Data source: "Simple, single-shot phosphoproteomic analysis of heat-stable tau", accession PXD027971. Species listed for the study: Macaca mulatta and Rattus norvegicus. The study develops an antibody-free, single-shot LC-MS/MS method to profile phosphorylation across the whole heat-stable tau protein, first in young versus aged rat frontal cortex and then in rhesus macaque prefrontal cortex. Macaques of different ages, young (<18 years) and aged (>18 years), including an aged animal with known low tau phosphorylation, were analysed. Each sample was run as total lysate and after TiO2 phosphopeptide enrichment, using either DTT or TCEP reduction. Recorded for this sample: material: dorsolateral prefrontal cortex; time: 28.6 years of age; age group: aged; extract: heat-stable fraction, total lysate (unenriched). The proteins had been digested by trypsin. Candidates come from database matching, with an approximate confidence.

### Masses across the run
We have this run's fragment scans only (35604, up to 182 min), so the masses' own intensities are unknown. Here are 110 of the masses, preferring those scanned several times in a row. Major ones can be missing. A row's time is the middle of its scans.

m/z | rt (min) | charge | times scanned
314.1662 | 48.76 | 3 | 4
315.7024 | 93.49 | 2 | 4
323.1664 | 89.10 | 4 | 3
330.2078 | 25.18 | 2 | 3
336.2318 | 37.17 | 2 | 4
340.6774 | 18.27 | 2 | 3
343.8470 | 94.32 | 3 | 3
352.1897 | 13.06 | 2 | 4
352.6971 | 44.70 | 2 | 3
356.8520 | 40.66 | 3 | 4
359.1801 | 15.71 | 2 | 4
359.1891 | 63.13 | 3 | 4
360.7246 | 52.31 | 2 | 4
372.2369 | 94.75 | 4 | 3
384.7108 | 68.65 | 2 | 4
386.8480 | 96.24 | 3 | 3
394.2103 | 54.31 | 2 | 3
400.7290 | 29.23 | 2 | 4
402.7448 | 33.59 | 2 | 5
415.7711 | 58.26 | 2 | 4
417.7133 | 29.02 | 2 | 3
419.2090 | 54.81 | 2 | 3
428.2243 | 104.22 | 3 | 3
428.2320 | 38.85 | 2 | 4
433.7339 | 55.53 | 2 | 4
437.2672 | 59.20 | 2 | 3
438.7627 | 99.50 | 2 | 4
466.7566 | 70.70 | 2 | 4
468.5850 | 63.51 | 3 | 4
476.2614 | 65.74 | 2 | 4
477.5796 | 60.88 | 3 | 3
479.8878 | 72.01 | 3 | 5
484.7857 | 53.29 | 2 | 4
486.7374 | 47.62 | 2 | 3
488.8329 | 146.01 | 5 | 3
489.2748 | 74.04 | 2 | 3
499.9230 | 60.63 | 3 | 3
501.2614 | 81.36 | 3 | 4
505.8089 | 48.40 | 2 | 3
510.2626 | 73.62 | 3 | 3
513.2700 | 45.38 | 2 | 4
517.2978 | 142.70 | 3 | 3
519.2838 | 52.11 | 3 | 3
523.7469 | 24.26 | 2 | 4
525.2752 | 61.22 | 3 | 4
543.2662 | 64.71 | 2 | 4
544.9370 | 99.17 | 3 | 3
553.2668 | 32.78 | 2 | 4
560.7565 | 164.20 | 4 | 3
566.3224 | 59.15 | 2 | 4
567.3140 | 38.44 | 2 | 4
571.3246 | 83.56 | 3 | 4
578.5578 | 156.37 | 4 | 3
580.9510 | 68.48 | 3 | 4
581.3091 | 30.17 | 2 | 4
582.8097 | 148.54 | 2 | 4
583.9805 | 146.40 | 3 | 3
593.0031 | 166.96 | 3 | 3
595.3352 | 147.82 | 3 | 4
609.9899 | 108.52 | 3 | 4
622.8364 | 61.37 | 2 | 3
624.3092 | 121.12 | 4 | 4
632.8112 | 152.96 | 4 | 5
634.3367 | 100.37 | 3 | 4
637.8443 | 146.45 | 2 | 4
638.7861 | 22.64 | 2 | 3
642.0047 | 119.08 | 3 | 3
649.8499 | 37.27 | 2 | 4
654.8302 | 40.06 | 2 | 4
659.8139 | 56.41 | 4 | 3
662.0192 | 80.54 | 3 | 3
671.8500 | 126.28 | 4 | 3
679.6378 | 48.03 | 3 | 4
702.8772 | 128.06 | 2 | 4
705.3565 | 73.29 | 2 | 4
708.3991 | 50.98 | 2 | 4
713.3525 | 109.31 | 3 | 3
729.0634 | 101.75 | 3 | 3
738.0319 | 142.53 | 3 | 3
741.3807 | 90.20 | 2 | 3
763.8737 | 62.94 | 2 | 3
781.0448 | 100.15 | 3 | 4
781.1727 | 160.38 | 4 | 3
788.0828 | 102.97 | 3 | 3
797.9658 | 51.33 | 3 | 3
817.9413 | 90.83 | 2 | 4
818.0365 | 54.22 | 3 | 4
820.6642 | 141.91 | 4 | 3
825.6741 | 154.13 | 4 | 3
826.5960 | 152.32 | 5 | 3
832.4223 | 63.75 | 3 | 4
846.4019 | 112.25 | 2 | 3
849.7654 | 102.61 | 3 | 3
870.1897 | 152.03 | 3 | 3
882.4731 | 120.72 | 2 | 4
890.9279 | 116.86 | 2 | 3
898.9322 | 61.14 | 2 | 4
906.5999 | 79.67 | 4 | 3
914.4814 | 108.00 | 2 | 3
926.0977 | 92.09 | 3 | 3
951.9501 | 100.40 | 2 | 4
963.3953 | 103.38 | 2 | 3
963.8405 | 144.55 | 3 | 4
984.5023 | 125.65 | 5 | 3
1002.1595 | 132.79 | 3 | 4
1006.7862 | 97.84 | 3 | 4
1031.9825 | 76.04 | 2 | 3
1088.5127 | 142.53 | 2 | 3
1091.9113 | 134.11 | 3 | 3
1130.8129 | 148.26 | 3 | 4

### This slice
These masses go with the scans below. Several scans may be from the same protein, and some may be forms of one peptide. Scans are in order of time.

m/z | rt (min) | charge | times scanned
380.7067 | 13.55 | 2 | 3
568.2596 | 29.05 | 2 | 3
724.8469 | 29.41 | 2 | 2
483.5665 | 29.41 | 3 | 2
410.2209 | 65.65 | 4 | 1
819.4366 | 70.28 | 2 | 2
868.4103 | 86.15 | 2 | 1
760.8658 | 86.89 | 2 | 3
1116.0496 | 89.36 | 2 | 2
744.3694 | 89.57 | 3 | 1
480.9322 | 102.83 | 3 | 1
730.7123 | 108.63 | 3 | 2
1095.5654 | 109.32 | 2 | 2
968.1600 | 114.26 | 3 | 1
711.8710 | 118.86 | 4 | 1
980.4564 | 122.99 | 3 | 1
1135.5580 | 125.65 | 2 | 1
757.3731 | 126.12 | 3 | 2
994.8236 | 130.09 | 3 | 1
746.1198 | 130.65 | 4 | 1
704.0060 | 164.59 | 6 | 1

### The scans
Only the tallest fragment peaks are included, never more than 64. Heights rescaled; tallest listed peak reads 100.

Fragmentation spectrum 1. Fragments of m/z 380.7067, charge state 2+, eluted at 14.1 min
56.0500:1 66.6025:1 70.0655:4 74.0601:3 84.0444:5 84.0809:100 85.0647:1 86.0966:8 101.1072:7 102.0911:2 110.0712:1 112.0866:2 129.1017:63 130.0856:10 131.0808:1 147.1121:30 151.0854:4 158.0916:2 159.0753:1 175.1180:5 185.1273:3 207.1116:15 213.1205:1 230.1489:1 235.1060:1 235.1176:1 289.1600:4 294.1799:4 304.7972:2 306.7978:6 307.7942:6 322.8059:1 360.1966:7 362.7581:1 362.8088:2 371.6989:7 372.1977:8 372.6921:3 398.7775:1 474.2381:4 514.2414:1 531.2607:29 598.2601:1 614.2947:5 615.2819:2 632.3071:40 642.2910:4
Annotation: 74.0601 imm T; 84.0809 imm K-NH3; 101.1072 a(1); 112.0866 imm R-NH3; 158.0916 y(1)-NH3; 175.1180 y(1); 213.1205 b(2)-NH3; 230.1489 b(2); 289.1600 y(3); 360.1966 y(4); 371.6989 p-H2O(2+); 474.2381 y(5); 531.2607 y(6); 614.2947 y(7)-H2O; 615.2819 y(7)-NH3; 632.3071 y(7)
Top candidate: KTGNAGGR [0.99]

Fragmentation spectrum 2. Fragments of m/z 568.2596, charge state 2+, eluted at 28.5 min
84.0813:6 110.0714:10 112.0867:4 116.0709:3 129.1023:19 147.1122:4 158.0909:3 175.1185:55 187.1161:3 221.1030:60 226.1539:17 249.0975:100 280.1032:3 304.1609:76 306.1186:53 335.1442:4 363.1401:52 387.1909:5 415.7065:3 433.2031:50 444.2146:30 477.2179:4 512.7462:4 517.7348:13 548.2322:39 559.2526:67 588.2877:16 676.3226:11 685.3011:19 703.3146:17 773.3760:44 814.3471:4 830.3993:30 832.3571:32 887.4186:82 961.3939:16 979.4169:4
Annotation: 84.0813 imm K-NH3; 110.0714 imm H; 112.0867 imm R-NH3; 158.0909 y(1)-NH3; 175.1185 y(1); 221.1030 a(2); 226.1539 internal PK; 249.0975 b(2); 304.1609 y(2); 306.1186 b(3); 335.1442 a(4); 363.1401 b(4); 387.1909 y(6)(2+); 415.7065 y(7)(2+); 433.2031 y(3); 444.2146 y(8)(2+); 512.7462 y(9)(2+); 548.2322 y(4); 559.2526 p-H2O(2+); 588.2877 b(6); 676.3226 y(5); 685.3011 b(7)-H2O; 703.3146 b(7); 773.3760 y(6); 814.3471 b(8)-H2O; 830.3993 y(7); 832.3571 b(8); 887.4186 y(8); 961.3939 b(9)
Top candidate: [Gln->pyro-Glu]-QHGGPKDEER [0.99]

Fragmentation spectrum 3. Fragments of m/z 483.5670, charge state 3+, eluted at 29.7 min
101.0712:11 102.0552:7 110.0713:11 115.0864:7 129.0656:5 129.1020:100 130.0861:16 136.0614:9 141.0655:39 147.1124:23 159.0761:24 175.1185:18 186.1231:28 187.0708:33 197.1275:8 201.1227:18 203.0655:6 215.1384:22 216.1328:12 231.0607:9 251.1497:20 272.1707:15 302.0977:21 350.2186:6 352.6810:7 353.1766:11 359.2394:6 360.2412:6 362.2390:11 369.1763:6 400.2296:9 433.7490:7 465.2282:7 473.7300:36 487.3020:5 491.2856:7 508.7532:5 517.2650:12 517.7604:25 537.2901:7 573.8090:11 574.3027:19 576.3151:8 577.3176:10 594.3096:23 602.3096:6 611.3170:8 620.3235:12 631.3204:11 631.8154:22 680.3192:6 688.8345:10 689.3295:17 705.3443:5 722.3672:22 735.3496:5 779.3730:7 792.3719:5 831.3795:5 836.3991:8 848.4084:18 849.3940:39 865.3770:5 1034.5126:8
Annotation: 102.0552 imm E; 129.1020 y(1)-H2O; 130.0861 y(1)-NH3; 147.1124 y(1); 159.0761 a(2); 187.0708 b(2); 302.0977 b(3); 362.2390 y(3); 491.2856 y(4); 508.7532 y(10)-H2O(2+); 517.7604 y(10)(2+); 574.3027 y(11)(2+); 602.3096 y(5)-H2O; 620.3235 y(5); 631.8154 y(12)(2+); 680.3192 y(13)-H2O(2+); 689.3295 y(13)(2+); 735.3496 y(6); 792.3719 y(7); 831.3795 y(8)-H2O; 849.3940 y(8); 1034.5126 y(10)
Top candidate: ADDLGKGGN[Deamidated]EESKK [0.99]

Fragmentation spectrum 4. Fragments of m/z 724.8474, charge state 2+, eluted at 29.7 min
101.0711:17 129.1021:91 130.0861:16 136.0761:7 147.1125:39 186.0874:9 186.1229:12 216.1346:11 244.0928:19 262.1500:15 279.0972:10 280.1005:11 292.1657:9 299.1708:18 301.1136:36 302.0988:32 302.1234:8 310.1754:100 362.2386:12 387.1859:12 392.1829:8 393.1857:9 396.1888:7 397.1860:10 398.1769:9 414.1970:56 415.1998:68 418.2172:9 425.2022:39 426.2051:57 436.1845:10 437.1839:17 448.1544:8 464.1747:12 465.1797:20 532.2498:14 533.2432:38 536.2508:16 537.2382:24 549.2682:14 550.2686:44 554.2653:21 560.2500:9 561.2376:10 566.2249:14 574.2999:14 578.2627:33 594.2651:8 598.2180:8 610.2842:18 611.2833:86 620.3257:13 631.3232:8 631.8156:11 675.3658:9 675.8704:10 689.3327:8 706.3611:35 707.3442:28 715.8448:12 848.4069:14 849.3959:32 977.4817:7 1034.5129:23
The same neutral mass as scan 3, at another charge and at about the same time. The peaks in common include scan 3's y(1), y(3), y(5), y(8), y(10), y(11)(2+), y(12)(2+) and y(13)(2+).
Annotation: 129.1021 y(1)-H2O; 130.0861 y(1)-NH3; 147.1125 y(1); 302.0988 b(3); 362.2386 y(3); 425.2022 y(8)(2+); 574.2999 y(11)(2+); 620.3257 y(5); 631.8156 y(12)(2+); 689.3327 y(13)(2+); 715.8448 p-H2O(2+); 849.3959 y(8); 977.4817 y(9); 1034.5129 y(10)
Top candidate: ADDLGKGGN[Deamidated]EESKK [0.95]

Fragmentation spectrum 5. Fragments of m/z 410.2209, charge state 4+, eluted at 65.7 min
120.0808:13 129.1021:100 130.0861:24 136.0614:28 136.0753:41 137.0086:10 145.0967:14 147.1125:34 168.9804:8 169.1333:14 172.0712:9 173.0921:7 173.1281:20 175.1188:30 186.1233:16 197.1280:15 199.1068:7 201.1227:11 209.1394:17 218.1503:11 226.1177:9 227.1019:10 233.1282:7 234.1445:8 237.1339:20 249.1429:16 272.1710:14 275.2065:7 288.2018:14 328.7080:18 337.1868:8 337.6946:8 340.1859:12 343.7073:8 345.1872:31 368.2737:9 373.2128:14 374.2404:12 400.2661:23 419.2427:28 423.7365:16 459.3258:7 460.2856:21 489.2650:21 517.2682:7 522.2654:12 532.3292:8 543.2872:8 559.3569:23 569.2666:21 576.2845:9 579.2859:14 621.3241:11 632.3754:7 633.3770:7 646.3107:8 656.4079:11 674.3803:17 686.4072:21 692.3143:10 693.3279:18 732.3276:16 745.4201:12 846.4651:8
Annotation: 129.1021 y(1)-H2O; 130.0861 y(1)-NH3; 147.1125 y(1); 201.1227 y(2)-NH3; 209.1394 a(2); 218.1503 y(2); 237.1339 b(2); 249.1429 y(8)(3+); 337.6946 y(7)(2+); 373.2128 y(8)(2+); 374.2404 y(4); 423.7365 y(9)(2+); 489.2650 y(5); 522.2654 b(5); 579.2859 b(6); 674.3803 y(7); 693.3279 b(7); 745.4201 y(8); 846.4651 y(9)
Top candidate: HVGDLGNVTAGKDGVAK [0.99]

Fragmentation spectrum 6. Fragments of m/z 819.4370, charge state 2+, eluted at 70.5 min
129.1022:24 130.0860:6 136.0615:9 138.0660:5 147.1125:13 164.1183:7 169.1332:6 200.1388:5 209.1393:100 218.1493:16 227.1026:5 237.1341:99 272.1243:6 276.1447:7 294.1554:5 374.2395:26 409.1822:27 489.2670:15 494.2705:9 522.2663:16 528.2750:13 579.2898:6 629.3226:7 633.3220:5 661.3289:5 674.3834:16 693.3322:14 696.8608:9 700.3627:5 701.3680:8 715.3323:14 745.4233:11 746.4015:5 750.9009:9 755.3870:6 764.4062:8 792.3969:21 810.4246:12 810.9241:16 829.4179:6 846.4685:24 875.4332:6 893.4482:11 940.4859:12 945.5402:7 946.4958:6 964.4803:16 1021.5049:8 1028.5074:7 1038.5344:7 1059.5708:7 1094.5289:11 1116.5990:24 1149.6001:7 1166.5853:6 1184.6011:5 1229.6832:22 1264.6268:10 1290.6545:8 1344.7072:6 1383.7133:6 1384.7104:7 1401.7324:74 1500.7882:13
Same neutral mass as scan 5, in a different charge state, but 5 min later. Shared peaks include scan 5's b(7), y(1), y(2), y(4), y(5), y(7), y(8) and y(9).
Annotation: 129.1022 y(1)-H2O; 130.0860 y(1)-NH3; 147.1125 y(1); 200.1388 y(2)-H2O; 209.1393 a(2); 218.1493 y(2); 237.1341 b(2); 272.1243 internal VGD; 276.1447 b(3)-H2O; 294.1554 b(3); 374.2395 y(4); 409.1822 b(4); 489.2670 y(5); 494.2705 a(5); 522.2663 b(5); 579.2898 b(6); 661.3289 b(14)(2+); 674.3834 y(7); 693.3322 b(7); 701.3680 y(15)(2+); 745.4233 y(8); 750.9009 y(16)(2+); 764.4062 a(8); 792.3969 b(8); 810.4246 p-H2O(2+); 810.9241 p-NH3(2+); 846.4685 y(9); 875.4332 b(9)-H2O; 893.4482 b(9); 945.5402 y(10); 964.4803 b(10); 1021.5049 b(11); 1059.5708 y(11); 1116.5990 y(12); 1149.6001 b(12); 1229.6832 y(13); 1264.6268 b(13); 1344.7072 y(14); 1383.7133 y(15)-H2O; 1384.7104 y(15)-NH3; 1401.7324 y(15); 1500.7882 y(16)
Top candidate: HVGDLGNVTAGKDGVAK [0.99]

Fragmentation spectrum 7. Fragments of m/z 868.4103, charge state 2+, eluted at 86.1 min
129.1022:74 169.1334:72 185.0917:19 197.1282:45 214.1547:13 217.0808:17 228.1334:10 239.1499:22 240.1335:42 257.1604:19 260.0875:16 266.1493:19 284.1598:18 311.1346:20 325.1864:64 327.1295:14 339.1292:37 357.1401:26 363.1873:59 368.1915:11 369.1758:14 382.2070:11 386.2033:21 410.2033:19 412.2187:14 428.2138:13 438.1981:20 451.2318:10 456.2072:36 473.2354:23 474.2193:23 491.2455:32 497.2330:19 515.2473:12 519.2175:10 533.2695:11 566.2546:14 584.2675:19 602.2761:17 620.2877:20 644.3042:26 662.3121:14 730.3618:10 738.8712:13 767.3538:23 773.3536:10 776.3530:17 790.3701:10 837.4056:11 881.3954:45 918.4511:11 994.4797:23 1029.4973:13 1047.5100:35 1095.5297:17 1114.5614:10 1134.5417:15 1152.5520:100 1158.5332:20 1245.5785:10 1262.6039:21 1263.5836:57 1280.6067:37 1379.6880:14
Annotation: 169.1334 internal PV-CO; 185.0917 internal SP; 197.1282 internal PV; 217.0808 y(2)-H2O; 228.1334 internal VQ; 257.1604 internal QK; 260.0875 b(3); 266.1493 internal SPV-H2O; 284.1598 internal SPV; 325.1864 internal PVQ; 339.1292 b(4)-H2O; 357.1401 b(4); 363.1873 y(3); 368.1915 internal EQK-H2O; 382.2070 internal PVQG; 386.2033 internal EQK; 412.2187 internal SPVQ; 428.2138 a(5); 438.1981 b(5)-H2O; 456.2072 b(5); 473.2354 y(4)-H2O; 474.2193 y(4)-NH3; 491.2455 y(4); 515.2473 internal EQKE; 519.2175 internal NFEQ; 533.2695 internal FEQK; 566.2546 b(6)-H2O; 584.2675 b(6); 602.2761 y(5)-H2O; 620.2877 y(5); 730.3618 y(13)-NH3(2+); 738.8712 y(13)(2+); 767.3538 y(6); 837.4056 b(9)-H2O; 881.3954 y(7); 994.4797 y(8); 1095.5297 y(9); 1134.5417 y(10)-H2O; 1152.5520 y(10); 1245.5785 b(12); 1262.6039 y(11)-H2O; 1263.5836 y(11)-NH3; 1280.6067 y(11); 1379.6880 y(12)
Top candidate: GDSPVQGTINFEQKES [0.99]

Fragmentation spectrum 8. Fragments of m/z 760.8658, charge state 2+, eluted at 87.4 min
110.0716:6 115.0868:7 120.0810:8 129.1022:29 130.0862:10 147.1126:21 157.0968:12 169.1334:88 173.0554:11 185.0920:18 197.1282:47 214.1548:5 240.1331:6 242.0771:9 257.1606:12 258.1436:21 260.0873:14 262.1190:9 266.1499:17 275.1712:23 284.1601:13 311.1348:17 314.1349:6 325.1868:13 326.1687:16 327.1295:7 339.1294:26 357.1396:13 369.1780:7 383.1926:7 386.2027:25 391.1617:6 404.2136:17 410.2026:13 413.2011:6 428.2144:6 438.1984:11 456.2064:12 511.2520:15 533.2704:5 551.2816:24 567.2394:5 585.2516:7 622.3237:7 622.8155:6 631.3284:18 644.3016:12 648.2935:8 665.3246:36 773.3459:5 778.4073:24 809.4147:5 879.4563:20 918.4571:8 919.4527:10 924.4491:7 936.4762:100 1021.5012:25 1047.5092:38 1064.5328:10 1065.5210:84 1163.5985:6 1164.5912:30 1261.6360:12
Compared with scan 7, the neutral mass is about 215.09 Da lighter. Recurring here: scan 7's b(3), b(4) and b(5). Shifted by that mass, divided by the ion's charge: that scan's y(11) to 1065.5210 (y(9) here), y(12) to 1164.5912 (y(10) here), y(13)(2+) to 631.3284 (y(11)(2+) here).
Annotation: 120.0810 imm F; 129.1022 y(1)-H2O; 130.0862 y(1)-NH3; 147.1126 y(1); 157.0968 internal SP-CO; 169.1334 internal PV-CO; 173.0554 b(2); 185.0920 internal SP; 197.1282 internal PV; 242.0771 b(3)-H2O; 257.1606 y(2)-H2O; 258.1436 y(2)-NH3; 260.0873 b(3); 262.1190 internal NF; 266.1499 internal SPV-H2O; 275.1712 y(2); 284.1601 internal SPV; 326.1687 internal PVQ[Deamidated]; 339.1294 b(4)-H2O; 357.1396 b(4); 383.1926 internal PVQ[Deamidated]G; 386.2027 y(3)-H2O; 391.1617 internal NFE; 404.2136 y(3); 413.2011 internal SPVQ[Deamidated]; 428.2144 a(5); 438.1984 b(5)-H2O; 456.2064 b(5); 533.2704 y(4)-H2O; 551.2816 y(4); 567.2394 b(6)-H2O; 585.2516 b(6); 622.3237 y(11)-H2O(2+); 622.8155 y(11)-NH3(2+); 631.3284 y(11)(2+); 648.2935 y(5)-NH3; 665.3246 y(5); 778.4073 y(6); 879.4563 y(7); 919.4527 y(8)-NH3; 936.4762 y(8); 1047.5092 y(9)-H2O; 1065.5210 y(9); 1164.5912 y(10); 1261.6360 y(11)
Top candidate: GDSPVQ[Deamidated]GTINFEQK [0.99]

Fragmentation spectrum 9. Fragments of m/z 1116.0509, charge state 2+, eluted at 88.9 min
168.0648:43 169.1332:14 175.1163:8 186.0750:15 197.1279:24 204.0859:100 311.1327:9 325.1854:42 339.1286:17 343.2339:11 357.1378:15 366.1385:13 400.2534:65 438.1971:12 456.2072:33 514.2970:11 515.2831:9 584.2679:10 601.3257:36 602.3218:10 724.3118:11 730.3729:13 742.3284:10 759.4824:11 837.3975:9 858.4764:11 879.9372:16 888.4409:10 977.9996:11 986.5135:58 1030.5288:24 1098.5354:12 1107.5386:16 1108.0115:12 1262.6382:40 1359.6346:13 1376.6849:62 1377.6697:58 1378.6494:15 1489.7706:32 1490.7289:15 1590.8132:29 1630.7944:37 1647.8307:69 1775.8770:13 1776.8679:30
Against scan 7, the neutral mass is about 495.28 Da heavier. Shared peaks include scan 7's b(4), b(5) and b(6). Shifted by that mass: scan 7's y(3) to 858.4764 (y(8) here), y(4) to 986.5135 (y(9) here), y(6) to 1262.6382 (y(11) here), y(7) to 1376.6849 (y(12) here), y(8) to 1489.7706 (y(13) here).
Annotation: 169.1332 internal PV-CO; 197.1279 internal PV; 325.1854 internal PVQ; 339.1286 b(4)-H2O; 343.2339 y(3); 357.1378 b(4); 400.2534 y(4); 438.1971 b(5)-H2O; 456.2072 b(5); 514.2970 y(5); 584.2679 b(6); 601.3257 y(6); 724.3118 b(8)-H2O; 730.3729 y(7); 742.3284 b(8); 837.3975 b(9)-H2O; 858.4764 y(8); 879.9372 y(16)-NH3(2+); 888.4409 y(16)(2+); 977.9996 y(18)-NH3(2+); 986.5135 y(9); 1098.5354 b(11)-H2O; 1107.5386 p-NH3(2+); 1262.6382 y(11); 1359.6346 y(12)-NH3; 1376.6849 y(12); 1489.7706 y(13); 1590.8132 y(14); 1630.7944 b(15); 1647.8307 y(15); 1775.8770 y(16)
Top candidate: GDSPVQGTINFEQKESNGPVK [0.99]

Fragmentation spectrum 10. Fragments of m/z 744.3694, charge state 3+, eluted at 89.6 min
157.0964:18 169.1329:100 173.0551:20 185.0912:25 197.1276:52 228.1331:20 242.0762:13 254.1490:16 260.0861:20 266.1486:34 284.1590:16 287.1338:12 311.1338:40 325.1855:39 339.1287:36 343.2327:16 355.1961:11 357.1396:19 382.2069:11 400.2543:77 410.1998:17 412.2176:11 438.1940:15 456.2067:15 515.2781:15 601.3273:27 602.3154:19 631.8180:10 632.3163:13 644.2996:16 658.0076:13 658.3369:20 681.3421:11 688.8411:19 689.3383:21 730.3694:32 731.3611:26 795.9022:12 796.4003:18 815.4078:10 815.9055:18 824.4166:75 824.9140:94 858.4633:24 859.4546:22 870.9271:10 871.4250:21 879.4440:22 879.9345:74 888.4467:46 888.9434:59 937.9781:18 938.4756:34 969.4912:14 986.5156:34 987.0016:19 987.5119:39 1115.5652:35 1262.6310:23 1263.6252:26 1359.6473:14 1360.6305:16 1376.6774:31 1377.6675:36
The same neutral mass as scan 9, at another charge. The peaks in common include that scan's y(4), y(6), y(7), y(8), y(9), y(11), y(12) and y(16)(2+).
Annotation: 157.0964 internal SP-CO; 169.1329 internal PV-CO; 173.0551 b(2); 185.0912 internal SP; 197.1276 internal PV; 228.1331 internal VQ; 242.0762 b(3)-H2O; 254.1490 internal GPV; 260.0861 b(3); 266.1486 internal SPV-H2O; 284.1590 internal SPV; 287.1338 internal QGT; 325.1855 internal PVQ; 339.1287 b(4)-H2O; 343.2327 y(3); 357.1396 b(4); 382.2069 internal PVQG; 400.2543 y(4); 412.2176 internal SPVQ; 438.1940 b(5)-H2O; 456.2067 b(5); 601.3273 y(6); 631.8180 y(11)(2+); 632.3163 y(11)(2+) M+1; 658.0076 y(18)(3+); 658.3369 y(18)(3+) M+1; 688.8411 y(12)(2+); 689.3383 y(12)(2+) M+1; 730.3694 y(7); 795.9022 y(14)(2+); 796.4003 y(14)(2+) M+1; 815.4078 y(15)-H2O(2+); 815.9055 y(15)-NH3(2+); 824.4166 y(15)(2+); 824.9140 y(15)(2+) M+1; 858.4633 y(8); 879.4440 y(16)-H2O(2+); 879.9345 y(16)-NH3(2+); 888.4467 y(16)(2+); 888.9434 y(16)(2+) M+1; 937.9781 y(17)(2+); 938.4756 y(17)(2+) M+1; 969.4912 y(9)-NH3; 986.5156 y(9); 987.5119 y(9) M+1; 1115.5652 y(10); 1262.6310 y(11); 1263.6252 y(11) M+1; 1359.6473 y(12)-NH3; 1376.6774 y(12)
Top candidate: GDSPVQGTINFEQKESNGPVK [0.99]

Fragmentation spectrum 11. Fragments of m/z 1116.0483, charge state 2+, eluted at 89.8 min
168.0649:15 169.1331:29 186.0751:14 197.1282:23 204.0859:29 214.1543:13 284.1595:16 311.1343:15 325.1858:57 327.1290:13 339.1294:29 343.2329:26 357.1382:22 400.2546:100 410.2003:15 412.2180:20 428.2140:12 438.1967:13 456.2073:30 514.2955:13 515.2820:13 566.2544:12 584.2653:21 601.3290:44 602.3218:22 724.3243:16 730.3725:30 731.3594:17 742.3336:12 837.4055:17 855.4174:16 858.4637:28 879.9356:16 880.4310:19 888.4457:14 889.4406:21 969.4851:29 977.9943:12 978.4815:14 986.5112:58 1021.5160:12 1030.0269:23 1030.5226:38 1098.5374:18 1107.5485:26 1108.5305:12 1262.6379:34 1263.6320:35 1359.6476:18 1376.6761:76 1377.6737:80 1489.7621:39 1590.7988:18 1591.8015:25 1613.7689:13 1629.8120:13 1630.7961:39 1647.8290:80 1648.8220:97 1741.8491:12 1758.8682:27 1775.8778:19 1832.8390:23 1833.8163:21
The same neutral mass as scan 10, in a different charge state and at about the same time. The peaks in common include that scan's y(3), y(4), y(6), y(7), y(8), y(11), y(12) and y(16)(2+).
Annotation: 169.1331 internal PV-CO; 197.1282 internal PV; 284.1595 internal SPV; 325.1858 internal PVQ; 339.1294 b(4)-H2O; 343.2329 y(3); 357.1382 b(4); 400.2546 y(4); 412.2180 internal SPVQ; 428.2140 a(5); 438.1967 b(5)-H2O; 456.2073 b(5); 514.2955 y(5); 566.2544 b(6)-H2O; 584.2653 b(6); 601.3290 y(6); 724.3243 b(8)-H2O; 730.3725 y(7); 742.3336 b(8); 837.4055 b(9)-H2O; 855.4174 b(9); 858.4637 y(8); 879.9356 y(16)-NH3(2+); 880.4310 y(16)-NH3(2+) M+1; 888.4457 y(16)(2+); 977.9943 y(18)-NH3(2+); 1021.5160 y(19)-NH3(2+); 1030.0269 y(19)(2+); 1030.5226 y(19)(2+) M+1; 1262.6379 y(11); 1263.6320 y(11) M+1; 1359.6476 y(12)-NH3; 1376.6761 y(12); 1377.6737 y(12) M+1; 1489.7621 y(13); 1590.7988 y(14); 1591.8015 y(14) M+1; 1629.8120 y(15)-H2O; 1647.8290 y(15); 1648.8220 y(15) M+1; 1758.8682 y(16)-NH3; 1775.8778 y(16)
Top candidate: GDSPVQGTINFEQKESNGPVK [0.98]

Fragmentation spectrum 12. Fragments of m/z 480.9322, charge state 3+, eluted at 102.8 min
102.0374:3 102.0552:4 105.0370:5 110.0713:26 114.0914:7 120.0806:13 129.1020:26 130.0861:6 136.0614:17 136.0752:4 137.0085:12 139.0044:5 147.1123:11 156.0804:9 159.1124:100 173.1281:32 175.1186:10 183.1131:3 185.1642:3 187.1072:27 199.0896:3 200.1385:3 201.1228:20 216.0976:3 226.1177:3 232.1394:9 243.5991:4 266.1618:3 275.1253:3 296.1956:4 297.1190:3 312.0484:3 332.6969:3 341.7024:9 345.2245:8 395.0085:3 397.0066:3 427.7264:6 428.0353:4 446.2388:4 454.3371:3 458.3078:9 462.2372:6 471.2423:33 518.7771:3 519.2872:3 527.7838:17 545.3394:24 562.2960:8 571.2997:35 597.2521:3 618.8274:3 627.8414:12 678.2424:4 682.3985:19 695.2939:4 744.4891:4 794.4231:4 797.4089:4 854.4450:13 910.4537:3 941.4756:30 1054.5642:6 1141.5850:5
Annotation: 110.0713 imm H; 159.1124 a(2); 173.1281 internal IS-CO; 175.1186 y(1); 183.1131 internal IS-H2O; 187.1072 b(2); 201.1228 internal IS; 232.1394 y(2); 332.6969 y(6)-H2O(2+); 341.7024 y(6)(2+); 345.2245 y(3); 427.7264 y(8)(2+); 458.3078 y(4); 462.2372 y(9)-H2O(2+); 471.2423 y(9)(2+); 518.7771 y(10)-H2O(2+); 527.7838 y(10)(2+); 545.3394 y(5); 562.2960 y(11)-H2O(2+); 571.2997 y(11)(2+); 627.8414 y(12)(2+); 682.3985 y(6); 854.4450 y(8); 941.4756 y(9); 1054.5642 y(10); 1141.5850 y(11)
Top candidate: SVISLSGDHSIIGR [0.99]

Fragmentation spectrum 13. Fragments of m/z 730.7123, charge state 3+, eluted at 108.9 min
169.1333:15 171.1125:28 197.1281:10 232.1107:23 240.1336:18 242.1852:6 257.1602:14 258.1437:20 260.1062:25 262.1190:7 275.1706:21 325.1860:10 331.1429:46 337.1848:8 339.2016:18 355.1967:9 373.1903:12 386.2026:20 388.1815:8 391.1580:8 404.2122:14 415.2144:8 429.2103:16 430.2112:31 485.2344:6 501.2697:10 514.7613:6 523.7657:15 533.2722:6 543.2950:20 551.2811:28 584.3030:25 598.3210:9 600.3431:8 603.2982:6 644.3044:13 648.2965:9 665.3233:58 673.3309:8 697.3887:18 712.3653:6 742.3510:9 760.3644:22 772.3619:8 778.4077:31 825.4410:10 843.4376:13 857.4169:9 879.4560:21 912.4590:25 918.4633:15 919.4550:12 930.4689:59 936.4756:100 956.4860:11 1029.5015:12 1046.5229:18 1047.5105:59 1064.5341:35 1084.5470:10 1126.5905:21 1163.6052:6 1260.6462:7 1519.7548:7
Relative to scan 8, the neutral mass is about 669.40 Da heavier. The peaks in common include that scan's y(2), y(3), y(4), y(5), y(6), y(7) and y(8).
Annotation: 169.1333 internal PV-CO; 171.1125 b(2); 197.1281 internal PV; 232.1107 internal VC[Carbamidomethyl]-CO; 242.1852 internal LK; 257.1602 y(2)-H2O; 258.1437 y(2)-NH3; 260.1062 internal VC[Carbamidomethyl]; 262.1190 internal NF; 275.1706 y(2); 325.1860 internal PVQ; 331.1429 b(3); 373.1903 internal C[Carbamidomethyl]VL; 386.2026 y(3)-H2O; 388.1815 internal KGDS; 391.1580 internal NFE; 404.2122 y(3); 430.2112 b(4); 523.7657 y(9)-H2O(2+); 533.2722 y(4)-H2O; 543.2950 b(5); 551.2811 y(4); 648.2965 y(5)-NH3; 665.3233 y(5); 760.3644 y(14)(2+); 778.4077 y(6); 843.4376 b(8); 879.4560 y(7); 912.4590 b(9)-H2O; 918.4633 y(8)-H2O; 919.4550 y(8)-NH3; 930.4689 b(9); 936.4756 y(8); 1046.5229 y(9)-H2O; 1047.5105 y(9)-NH3; 1064.5341 y(9); 1126.5905 b(11); 1163.6052 y(10); 1260.6462 y(11)
Top candidate: AVC[Carbamidomethyl]VLKGDSPVQGTINFEQK [0.99]

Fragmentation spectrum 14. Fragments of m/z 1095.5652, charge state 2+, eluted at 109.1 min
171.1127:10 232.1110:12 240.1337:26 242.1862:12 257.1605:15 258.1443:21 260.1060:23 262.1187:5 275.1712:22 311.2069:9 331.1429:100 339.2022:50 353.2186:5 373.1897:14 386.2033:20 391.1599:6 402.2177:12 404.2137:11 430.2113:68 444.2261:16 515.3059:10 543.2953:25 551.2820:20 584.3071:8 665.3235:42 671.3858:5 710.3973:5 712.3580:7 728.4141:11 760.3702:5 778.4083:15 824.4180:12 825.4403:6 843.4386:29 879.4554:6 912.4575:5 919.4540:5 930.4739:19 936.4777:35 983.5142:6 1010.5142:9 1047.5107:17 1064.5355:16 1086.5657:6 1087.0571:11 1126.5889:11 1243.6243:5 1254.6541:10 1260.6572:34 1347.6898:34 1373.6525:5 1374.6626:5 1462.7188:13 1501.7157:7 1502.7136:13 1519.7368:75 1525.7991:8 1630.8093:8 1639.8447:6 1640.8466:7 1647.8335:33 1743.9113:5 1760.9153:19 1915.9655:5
The same neutral mass as scan 13, in a different charge state and at about the same time. Recurring here: that scan's y(4), y(5), y(6), y(7), y(8), y(9), y(11) and y(14)(2+).
Annotation: 171.1127 b(2); 232.1110 internal VC[Carbamidomethyl]-CO; 242.1862 internal LK; 257.1605 y(2)-H2O; 258.1443 y(2)-NH3; 260.1060 internal VC[Carbamidomethyl]; 262.1187 internal NF; 275.1712 y(2); 331.1429 b(3); 373.1897 internal C[Carbamidomethyl]VL; 386.2033 y(3)-H2O; 391.1599 internal NFE; 402.2177 a(4); 404.2137 y(3); 430.2113 b(4); 543.2953 b(5); 551.2820 y(4); 665.3235 y(5); 671.3858 b(6); 710.3973 b(7)-H2O; 728.4141 b(7); 760.3702 y(14)(2+); 778.4083 y(6); 824.4180 y(15)(2+); 843.4386 b(8); 879.4554 y(7); 912.4575 b(9)-H2O; 919.4540 y(8)-NH3; 930.4739 b(9); 936.4777 y(8); 1010.5142 y(18)(2+); 1047.5107 y(9)-NH3; 1064.5355 y(9); 1086.5657 p-H2O(2+); 1087.0571 p-NH3(2+); 1126.5889 b(11); 1243.6243 y(11)-NH3; 1254.6541 b(12); 1260.6572 y(11); 1347.6898 y(12); 1462.7188 y(13); 1501.7157 y(14)-H2O; 1502.7136 y(14)-NH3; 1519.7368 y(14); 1525.7991 b(15); 1630.8093 y(15)-NH3; 1639.8447 b(16); 1640.8466 b(16) M+1; 1647.8335 y(15); 1760.9153 y(16); 1915.9655 b(18)
Top candidate: AVC[Carbamidomethyl]VLKGDSPVQGTINFEQK [0.99]

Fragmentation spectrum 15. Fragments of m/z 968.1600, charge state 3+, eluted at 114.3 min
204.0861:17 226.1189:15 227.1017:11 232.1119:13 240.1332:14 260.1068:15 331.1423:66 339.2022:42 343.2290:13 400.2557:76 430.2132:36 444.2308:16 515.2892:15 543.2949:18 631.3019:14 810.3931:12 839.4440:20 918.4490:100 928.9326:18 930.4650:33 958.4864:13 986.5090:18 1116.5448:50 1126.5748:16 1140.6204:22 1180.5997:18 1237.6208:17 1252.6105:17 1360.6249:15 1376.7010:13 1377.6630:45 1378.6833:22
Relative to scan 14, this peptide measures about 712.34 Da heavier. Shared peaks include that scan's b(3), b(4), b(5), b(9) and b(11). Moved by the same mass, divided by the ion's charge: scan 14's y(3) to 1116.5448 (y(10) here), y(5) to 1377.6630 (y(12) here), y(15)(2+) to 1180.5997 (y(22)(2+) here).
Annotation: 232.1119 internal VC[Carbamidomethyl]-CO; 260.1068 internal VC[Carbamidomethyl]; 331.1423 b(3); 343.2290 y(3); 400.2557 y(4); 430.2132 b(4); 515.2892 y(5); 543.2949 b(5); 930.4650 b(9); 958.4864 b(18)(2+); 1116.5448 y(10); 1126.5748 b(11); 1180.5997 y(22)(2+); 1237.6208 b(12)-NH3; 1360.6249 y(12)-NH3; 1377.6630 y(12); 1378.6833 b(26)(2+)
Top candidate: AVC[Carbamidomethyl]VLKGDSPVQGTINFEQKESN[Deamidated]GPVK [0.75]; or AVC[Carbamidomethyl]VLKGDSPVQGTIN[Deamidated]FEQKESNGPVK [0.05]; or none of these [0.20]
The fragments leave the site open.

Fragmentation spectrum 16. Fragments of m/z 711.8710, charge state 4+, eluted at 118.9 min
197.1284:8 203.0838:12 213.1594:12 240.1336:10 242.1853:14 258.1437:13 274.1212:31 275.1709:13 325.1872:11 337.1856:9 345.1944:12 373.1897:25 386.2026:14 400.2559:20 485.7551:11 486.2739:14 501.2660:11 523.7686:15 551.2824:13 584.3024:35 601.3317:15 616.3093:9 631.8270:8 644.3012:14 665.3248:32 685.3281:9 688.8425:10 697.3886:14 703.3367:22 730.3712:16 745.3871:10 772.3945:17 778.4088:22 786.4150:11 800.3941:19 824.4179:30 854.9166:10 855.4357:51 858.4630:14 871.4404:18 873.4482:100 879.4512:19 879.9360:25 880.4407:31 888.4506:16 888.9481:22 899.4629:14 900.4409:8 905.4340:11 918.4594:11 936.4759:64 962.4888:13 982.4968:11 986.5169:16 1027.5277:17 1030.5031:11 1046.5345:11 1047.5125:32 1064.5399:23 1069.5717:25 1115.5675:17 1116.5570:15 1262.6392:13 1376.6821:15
Against scan 9, the neutral mass is about 613.37 Da heavier. The peaks in common include scan 9's y(4), y(6), y(7), y(8), y(9), y(11), y(12) and y(16)(2+). Shifted by that mass: scan 9's b(5) to 1069.5717 (b(11) here).
Annotation: 197.1284 internal PV; 203.0838 internal VC; 213.1594 internal VL; 240.1336 internal KE-H2O; 242.1853 internal LK; 258.1437 internal KE; 274.1212 b(3); 325.1872 internal PVQ; 345.1944 a(4); 373.1897 b(4); 386.2026 internal EQK; 400.2559 y(4); 485.7551 b(10)(2+); 486.2739 b(5); 584.3024 y(6)-NH3; 601.3317 y(6); 631.8270 y(11)(2+); 688.8425 y(12)(2+); 730.3712 y(7); 745.3871 y(13)(2+); 786.4150 b(8); 824.4179 y(15)(2+); 855.4357 b(9)-H2O; 858.4630 y(8); 873.4482 b(9); 879.4512 y(16)-H2O(2+); 879.9360 y(16)-NH3(2+); 880.4407 y(16)-NH3(2+) M+1; 888.4506 y(16)(2+); 888.9481 y(16)(2+) M+1; 986.5169 y(9); 1069.5717 b(11); 1115.5675 y(10); 1262.6392 y(11); 1376.6821 y(12)
Top candidate: AVCVLKGDSPVQGTINFEQKESNGPVK [0.99]

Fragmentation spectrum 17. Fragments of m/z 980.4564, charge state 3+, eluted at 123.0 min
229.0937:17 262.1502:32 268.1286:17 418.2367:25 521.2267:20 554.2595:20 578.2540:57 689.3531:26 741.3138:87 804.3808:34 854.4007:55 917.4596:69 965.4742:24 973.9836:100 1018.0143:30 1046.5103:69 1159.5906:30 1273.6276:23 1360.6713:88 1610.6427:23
Annotation: 229.0937 internal NN; 418.2367 y(3); 689.3531 y(6); 804.3808 y(7); 917.4596 y(8); 965.4742 y(18)-NH3(2+); 973.9836 y(18)(2+); 1046.5103 y(9); 1159.5906 y(10); 1273.6276 y(11); 1360.6713 y(12)
Top candidate: MTNNEDSLSPTSSTLSNLELDAAEKDR via the M+1 peak [0.90]

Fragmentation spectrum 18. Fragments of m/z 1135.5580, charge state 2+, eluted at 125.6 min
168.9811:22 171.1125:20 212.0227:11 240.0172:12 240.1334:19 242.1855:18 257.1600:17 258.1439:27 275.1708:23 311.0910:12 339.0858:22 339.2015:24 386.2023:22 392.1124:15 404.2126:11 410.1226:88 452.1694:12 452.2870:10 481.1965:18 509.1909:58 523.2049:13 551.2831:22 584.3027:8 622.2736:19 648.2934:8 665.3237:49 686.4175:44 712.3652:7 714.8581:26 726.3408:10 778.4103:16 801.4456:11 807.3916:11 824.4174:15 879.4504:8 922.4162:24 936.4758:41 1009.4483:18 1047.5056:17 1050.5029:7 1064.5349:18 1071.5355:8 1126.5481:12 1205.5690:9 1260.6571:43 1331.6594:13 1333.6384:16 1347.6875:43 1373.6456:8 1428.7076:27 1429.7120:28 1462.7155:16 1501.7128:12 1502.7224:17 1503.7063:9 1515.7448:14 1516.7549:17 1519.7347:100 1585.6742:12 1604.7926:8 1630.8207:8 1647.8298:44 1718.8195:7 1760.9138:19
Against scan 14, the neutral mass is about 79.99 Da heavier. Recurring here: that scan's y(3), y(4), y(5), y(6), y(7), y(8), y(9) and y(11). Shifted by that mass, divided by the ion's charge: scan 14's y(18)(2+) to 1050.5029.
Annotation: 171.1125 b(2); 257.1600 y(2)-H2O; 258.1439 y(2)-NH3; 275.1708 y(2); 386.2023 y(3)-H2O; 404.2126 y(3); 551.2831 y(4); 648.2934 y(5)-NH3; 665.3237 y(5); 778.4103 y(6); 879.4504 y(7); 936.4758 y(8); 1047.5056 y(9)-NH3; 1050.5029 y(18)(2+); 1064.5349 y(9); 1126.5481 p-H2O(2+); 1260.6571 y(11); 1501.7128 y(14)-H3PO4; 1502.7224 y(14)-H3PO4 M+1
Top candidate: AVC[Carbamidomethyl]VLKGDS[Phospho]PVQGTINFEQK [0.90]
Another precursor seems to contribute: SSPGLYTSPGQDSLQPTAVSPPYGGDISPVSPSR (3+), giving 1071.5355 y(11); 1331.6594 y(13); 1428.7076 y(14); 1515.7448 y(15)

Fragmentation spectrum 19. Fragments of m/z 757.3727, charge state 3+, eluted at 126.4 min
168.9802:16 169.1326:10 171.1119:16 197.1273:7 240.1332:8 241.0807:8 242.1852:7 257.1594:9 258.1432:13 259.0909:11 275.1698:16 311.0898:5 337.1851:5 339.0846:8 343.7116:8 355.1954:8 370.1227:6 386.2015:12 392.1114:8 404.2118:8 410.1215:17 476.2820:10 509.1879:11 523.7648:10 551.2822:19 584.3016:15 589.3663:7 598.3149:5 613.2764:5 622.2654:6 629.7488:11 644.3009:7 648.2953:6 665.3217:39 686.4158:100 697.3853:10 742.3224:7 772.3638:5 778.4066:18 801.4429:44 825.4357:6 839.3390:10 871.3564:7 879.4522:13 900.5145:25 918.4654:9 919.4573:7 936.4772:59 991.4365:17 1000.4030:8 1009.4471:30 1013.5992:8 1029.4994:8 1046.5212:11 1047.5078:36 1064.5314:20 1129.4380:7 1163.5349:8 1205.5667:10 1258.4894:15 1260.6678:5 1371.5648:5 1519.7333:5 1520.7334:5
The same neutral mass as scan 18, at another charge. Recurring here: scan 18's y(2), y(3), y(4), y(5), y(6), y(7), y(8) and y(9).
Annotation: 171.1119 b(2); 257.1594 y(2)-H2O; 258.1432 y(2)-NH3; 275.1698 y(2); 386.2015 y(3)-H2O; 404.2118 y(3); 523.7648 y(9)-H2O(2+); 551.2822 y(4); 648.2953 y(5)-NH3; 665.3217 y(5); 778.4066 y(6); 879.4522 y(7); 918.4654 y(8)-H2O; 936.4772 y(8); 1046.5212 y(9)-H2O; 1047.5078 y(9)-NH3; 1064.5314 y(9)
Top candidate: AVC[Carbamidomethyl]VLKGDS[Phospho]PVQGTINFEQK [0.90]

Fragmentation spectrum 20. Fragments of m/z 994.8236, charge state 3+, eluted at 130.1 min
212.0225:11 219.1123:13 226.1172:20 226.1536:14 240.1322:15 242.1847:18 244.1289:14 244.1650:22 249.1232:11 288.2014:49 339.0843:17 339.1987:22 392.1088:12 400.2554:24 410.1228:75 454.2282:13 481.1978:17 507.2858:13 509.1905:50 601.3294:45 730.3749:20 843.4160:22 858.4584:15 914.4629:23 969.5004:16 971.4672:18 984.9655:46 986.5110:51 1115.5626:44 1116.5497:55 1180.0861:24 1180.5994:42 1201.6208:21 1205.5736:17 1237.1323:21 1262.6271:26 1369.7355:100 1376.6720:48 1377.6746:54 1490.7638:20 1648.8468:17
Annotation: 400.2554 y(4); 601.3294 y(6); 730.3749 y(7); 858.4584 y(8); 969.5004 y(9)-NH3; 986.5110 y(9); 1115.5626 y(10); 1262.6271 y(11); 1376.6720 y(12); 1377.6746 y(12) M+1
Top candidate: AVC[Carbamidomethyl]VLKGDS[Phospho]PVQGTINFEQKESNGPVK via the M+1 peak [0.75]; or AVC[Carbamidomethyl]VLKGDSPVQGT[Phospho]INFEQKESNGPVK via the M+1 peak [0.10]; or none of these [0.15]
The fragments leave the site open.

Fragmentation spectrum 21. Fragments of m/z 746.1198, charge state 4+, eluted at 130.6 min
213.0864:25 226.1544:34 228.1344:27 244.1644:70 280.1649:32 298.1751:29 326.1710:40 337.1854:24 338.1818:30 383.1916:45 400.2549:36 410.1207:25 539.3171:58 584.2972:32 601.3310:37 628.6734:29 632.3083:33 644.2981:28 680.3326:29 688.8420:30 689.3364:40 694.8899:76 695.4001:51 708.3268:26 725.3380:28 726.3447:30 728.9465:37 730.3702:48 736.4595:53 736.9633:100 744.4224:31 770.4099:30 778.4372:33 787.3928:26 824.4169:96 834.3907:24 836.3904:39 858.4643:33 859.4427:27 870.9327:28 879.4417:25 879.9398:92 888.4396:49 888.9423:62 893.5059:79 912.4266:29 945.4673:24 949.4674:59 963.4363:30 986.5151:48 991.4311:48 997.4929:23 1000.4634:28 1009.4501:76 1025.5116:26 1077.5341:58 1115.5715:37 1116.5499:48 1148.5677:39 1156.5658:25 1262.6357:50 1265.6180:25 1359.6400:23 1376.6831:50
Relative to scan 16, this peptide measures about 137.00 Da heavier. The peaks in common include scan 16's y(8), y(9), y(10), y(11), y(12), y(12)(2+), y(15)(2+) and y(16)(2+).
Annotation: 400.2549 y(4); 584.2972 y(6)-NH3; 601.3310 y(6); 680.3326 y(12)-NH3(2+); 688.8420 y(12)(2+); 730.3702 y(7); 787.3928 y(14)-NH3(2+); 824.4169 y(15)(2+); 858.4643 y(8); 879.4417 y(16)-H2O(2+); 879.9398 y(16)-NH3(2+); 888.4396 y(16)(2+); 888.9423 y(16)(2+) M+1; 949.4674 b(18)-H3PO4(2+); 986.5151 y(9); 1115.5715 y(10); 1262.6357 y(11); 1359.6400 y(12)-NH3; 1376.6831 y(12)
Top candidate: AVC[Carbamidomethyl]VLKGDS[Phospho]PVQGTINFEQKESNGPVK [0.85]; or none of these [0.15]

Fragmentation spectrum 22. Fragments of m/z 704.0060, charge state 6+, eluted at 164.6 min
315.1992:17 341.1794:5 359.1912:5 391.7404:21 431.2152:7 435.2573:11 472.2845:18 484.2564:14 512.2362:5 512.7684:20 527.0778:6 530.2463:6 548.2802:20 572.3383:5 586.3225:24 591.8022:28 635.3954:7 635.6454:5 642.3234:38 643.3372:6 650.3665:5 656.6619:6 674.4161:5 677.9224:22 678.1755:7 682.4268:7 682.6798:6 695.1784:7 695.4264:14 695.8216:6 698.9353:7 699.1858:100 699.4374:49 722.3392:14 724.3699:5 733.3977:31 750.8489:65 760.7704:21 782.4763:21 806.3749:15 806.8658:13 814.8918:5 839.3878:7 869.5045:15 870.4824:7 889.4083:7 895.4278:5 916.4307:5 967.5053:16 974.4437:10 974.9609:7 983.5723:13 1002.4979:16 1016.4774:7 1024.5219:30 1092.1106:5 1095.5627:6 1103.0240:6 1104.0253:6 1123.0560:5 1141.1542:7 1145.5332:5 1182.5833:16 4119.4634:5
Annotation: 359.1912 internal GSIT; 472.2845 y(4); 484.2564 y(8)(2+); 512.7684 y(9)(2+); 548.2802 y(10)(2+); 586.3225 y(5); 591.8022 y(11)(2+); 642.3234 y(12)(2+); 722.3392 y(13)(2+); 733.3977 y(6); 750.8489 y(14)(2+); 806.3749 y(15)-NH3(2+); 814.8918 y(15)(2+); 967.5053 y(8); 1024.5219 y(9); 1095.5627 y(10); 1182.5833 y(11)
Top candidate: VWGSITGLTEGLHGFHVHQFGDNTQGC[Carbamidomethyl]TSAGPHFNPLSR [0.90]

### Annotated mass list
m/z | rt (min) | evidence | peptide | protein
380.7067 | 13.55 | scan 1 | KTGNAGGR | SOD1
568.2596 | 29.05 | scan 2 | [Gln->pyro-Glu]-QHGGPKDEER | SOD1
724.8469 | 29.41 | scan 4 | ADDLGKGGN[Deamidated]EESKK | SOD1
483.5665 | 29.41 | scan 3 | ADDLGKGGN[Deamidated]EESKK | SOD1
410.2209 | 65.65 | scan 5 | HVGDLGNVTAGKDGVAK | SOD1
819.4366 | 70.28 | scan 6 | HVGDLGNVTAGKDGVAK | SOD1
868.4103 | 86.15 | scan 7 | GDSPVQGTINFEQKES | SOD1
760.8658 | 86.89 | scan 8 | GDSPVQ[Deamidated]GTINFEQK | SOD1
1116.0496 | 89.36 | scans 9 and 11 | GDSPVQGTINFEQKESNGPVK | SOD1
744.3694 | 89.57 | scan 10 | GDSPVQGTINFEQKESNGPVK | SOD1
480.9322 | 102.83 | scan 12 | SVISLSGDHSIIGR | SOD1
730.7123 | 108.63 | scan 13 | AVC[Carbamidomethyl]VLKGDSPVQGTINFEQK | SOD1
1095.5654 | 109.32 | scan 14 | AVC[Carbamidomethyl]VLKGDSPVQGTINFEQK | SOD1
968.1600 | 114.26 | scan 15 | AVC[Carbamidomethyl]VLKGDSPVQGTINFEQKESN[Deamidated]GPVK (site uncertain) | SOD1
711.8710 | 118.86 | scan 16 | AVCVLKGDSPVQGTINFEQKESNGPVK | SOD1
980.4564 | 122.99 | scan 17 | MTNNEDSLSPTSSTLSNLELDAAEKDR via the M+1 peak | MRTFB
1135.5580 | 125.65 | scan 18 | AVC[Carbamidomethyl]VLKGDS[Phospho]PVQGTINFEQK | SOD1
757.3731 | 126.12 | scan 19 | AVC[Carbamidomethyl]VLKGDS[Phospho]PVQGTINFEQK | SOD1
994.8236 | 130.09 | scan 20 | AVC[Carbamidomethyl]VLKGDS[Phospho]PVQGTINFEQKESNGPVK via the M+1 peak (site uncertain) | SOD1
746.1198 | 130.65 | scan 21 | AVC[Carbamidomethyl]VLKGDS[Phospho]PVQGTINFEQKESNGPVK | SOD1
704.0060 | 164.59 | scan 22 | VWGSITGLTEGLHGFHVHQFGDNTQGC[Carbamidomethyl]TSAGPHFNPLSR | SOD1

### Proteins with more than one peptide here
- Scans 1, 2, 3, 4, 5, 6, 7, 8, 9, 10, 11, 12, 13, 14, 15, 16, 18, 19, 20, 21 and 22: 11 peptides of Superoxide dismutase [Cu-Zn] (SOD1, Q8HXQ0). These scans cover residues 5-97, 103-116 and 124-144 of its 154 residues.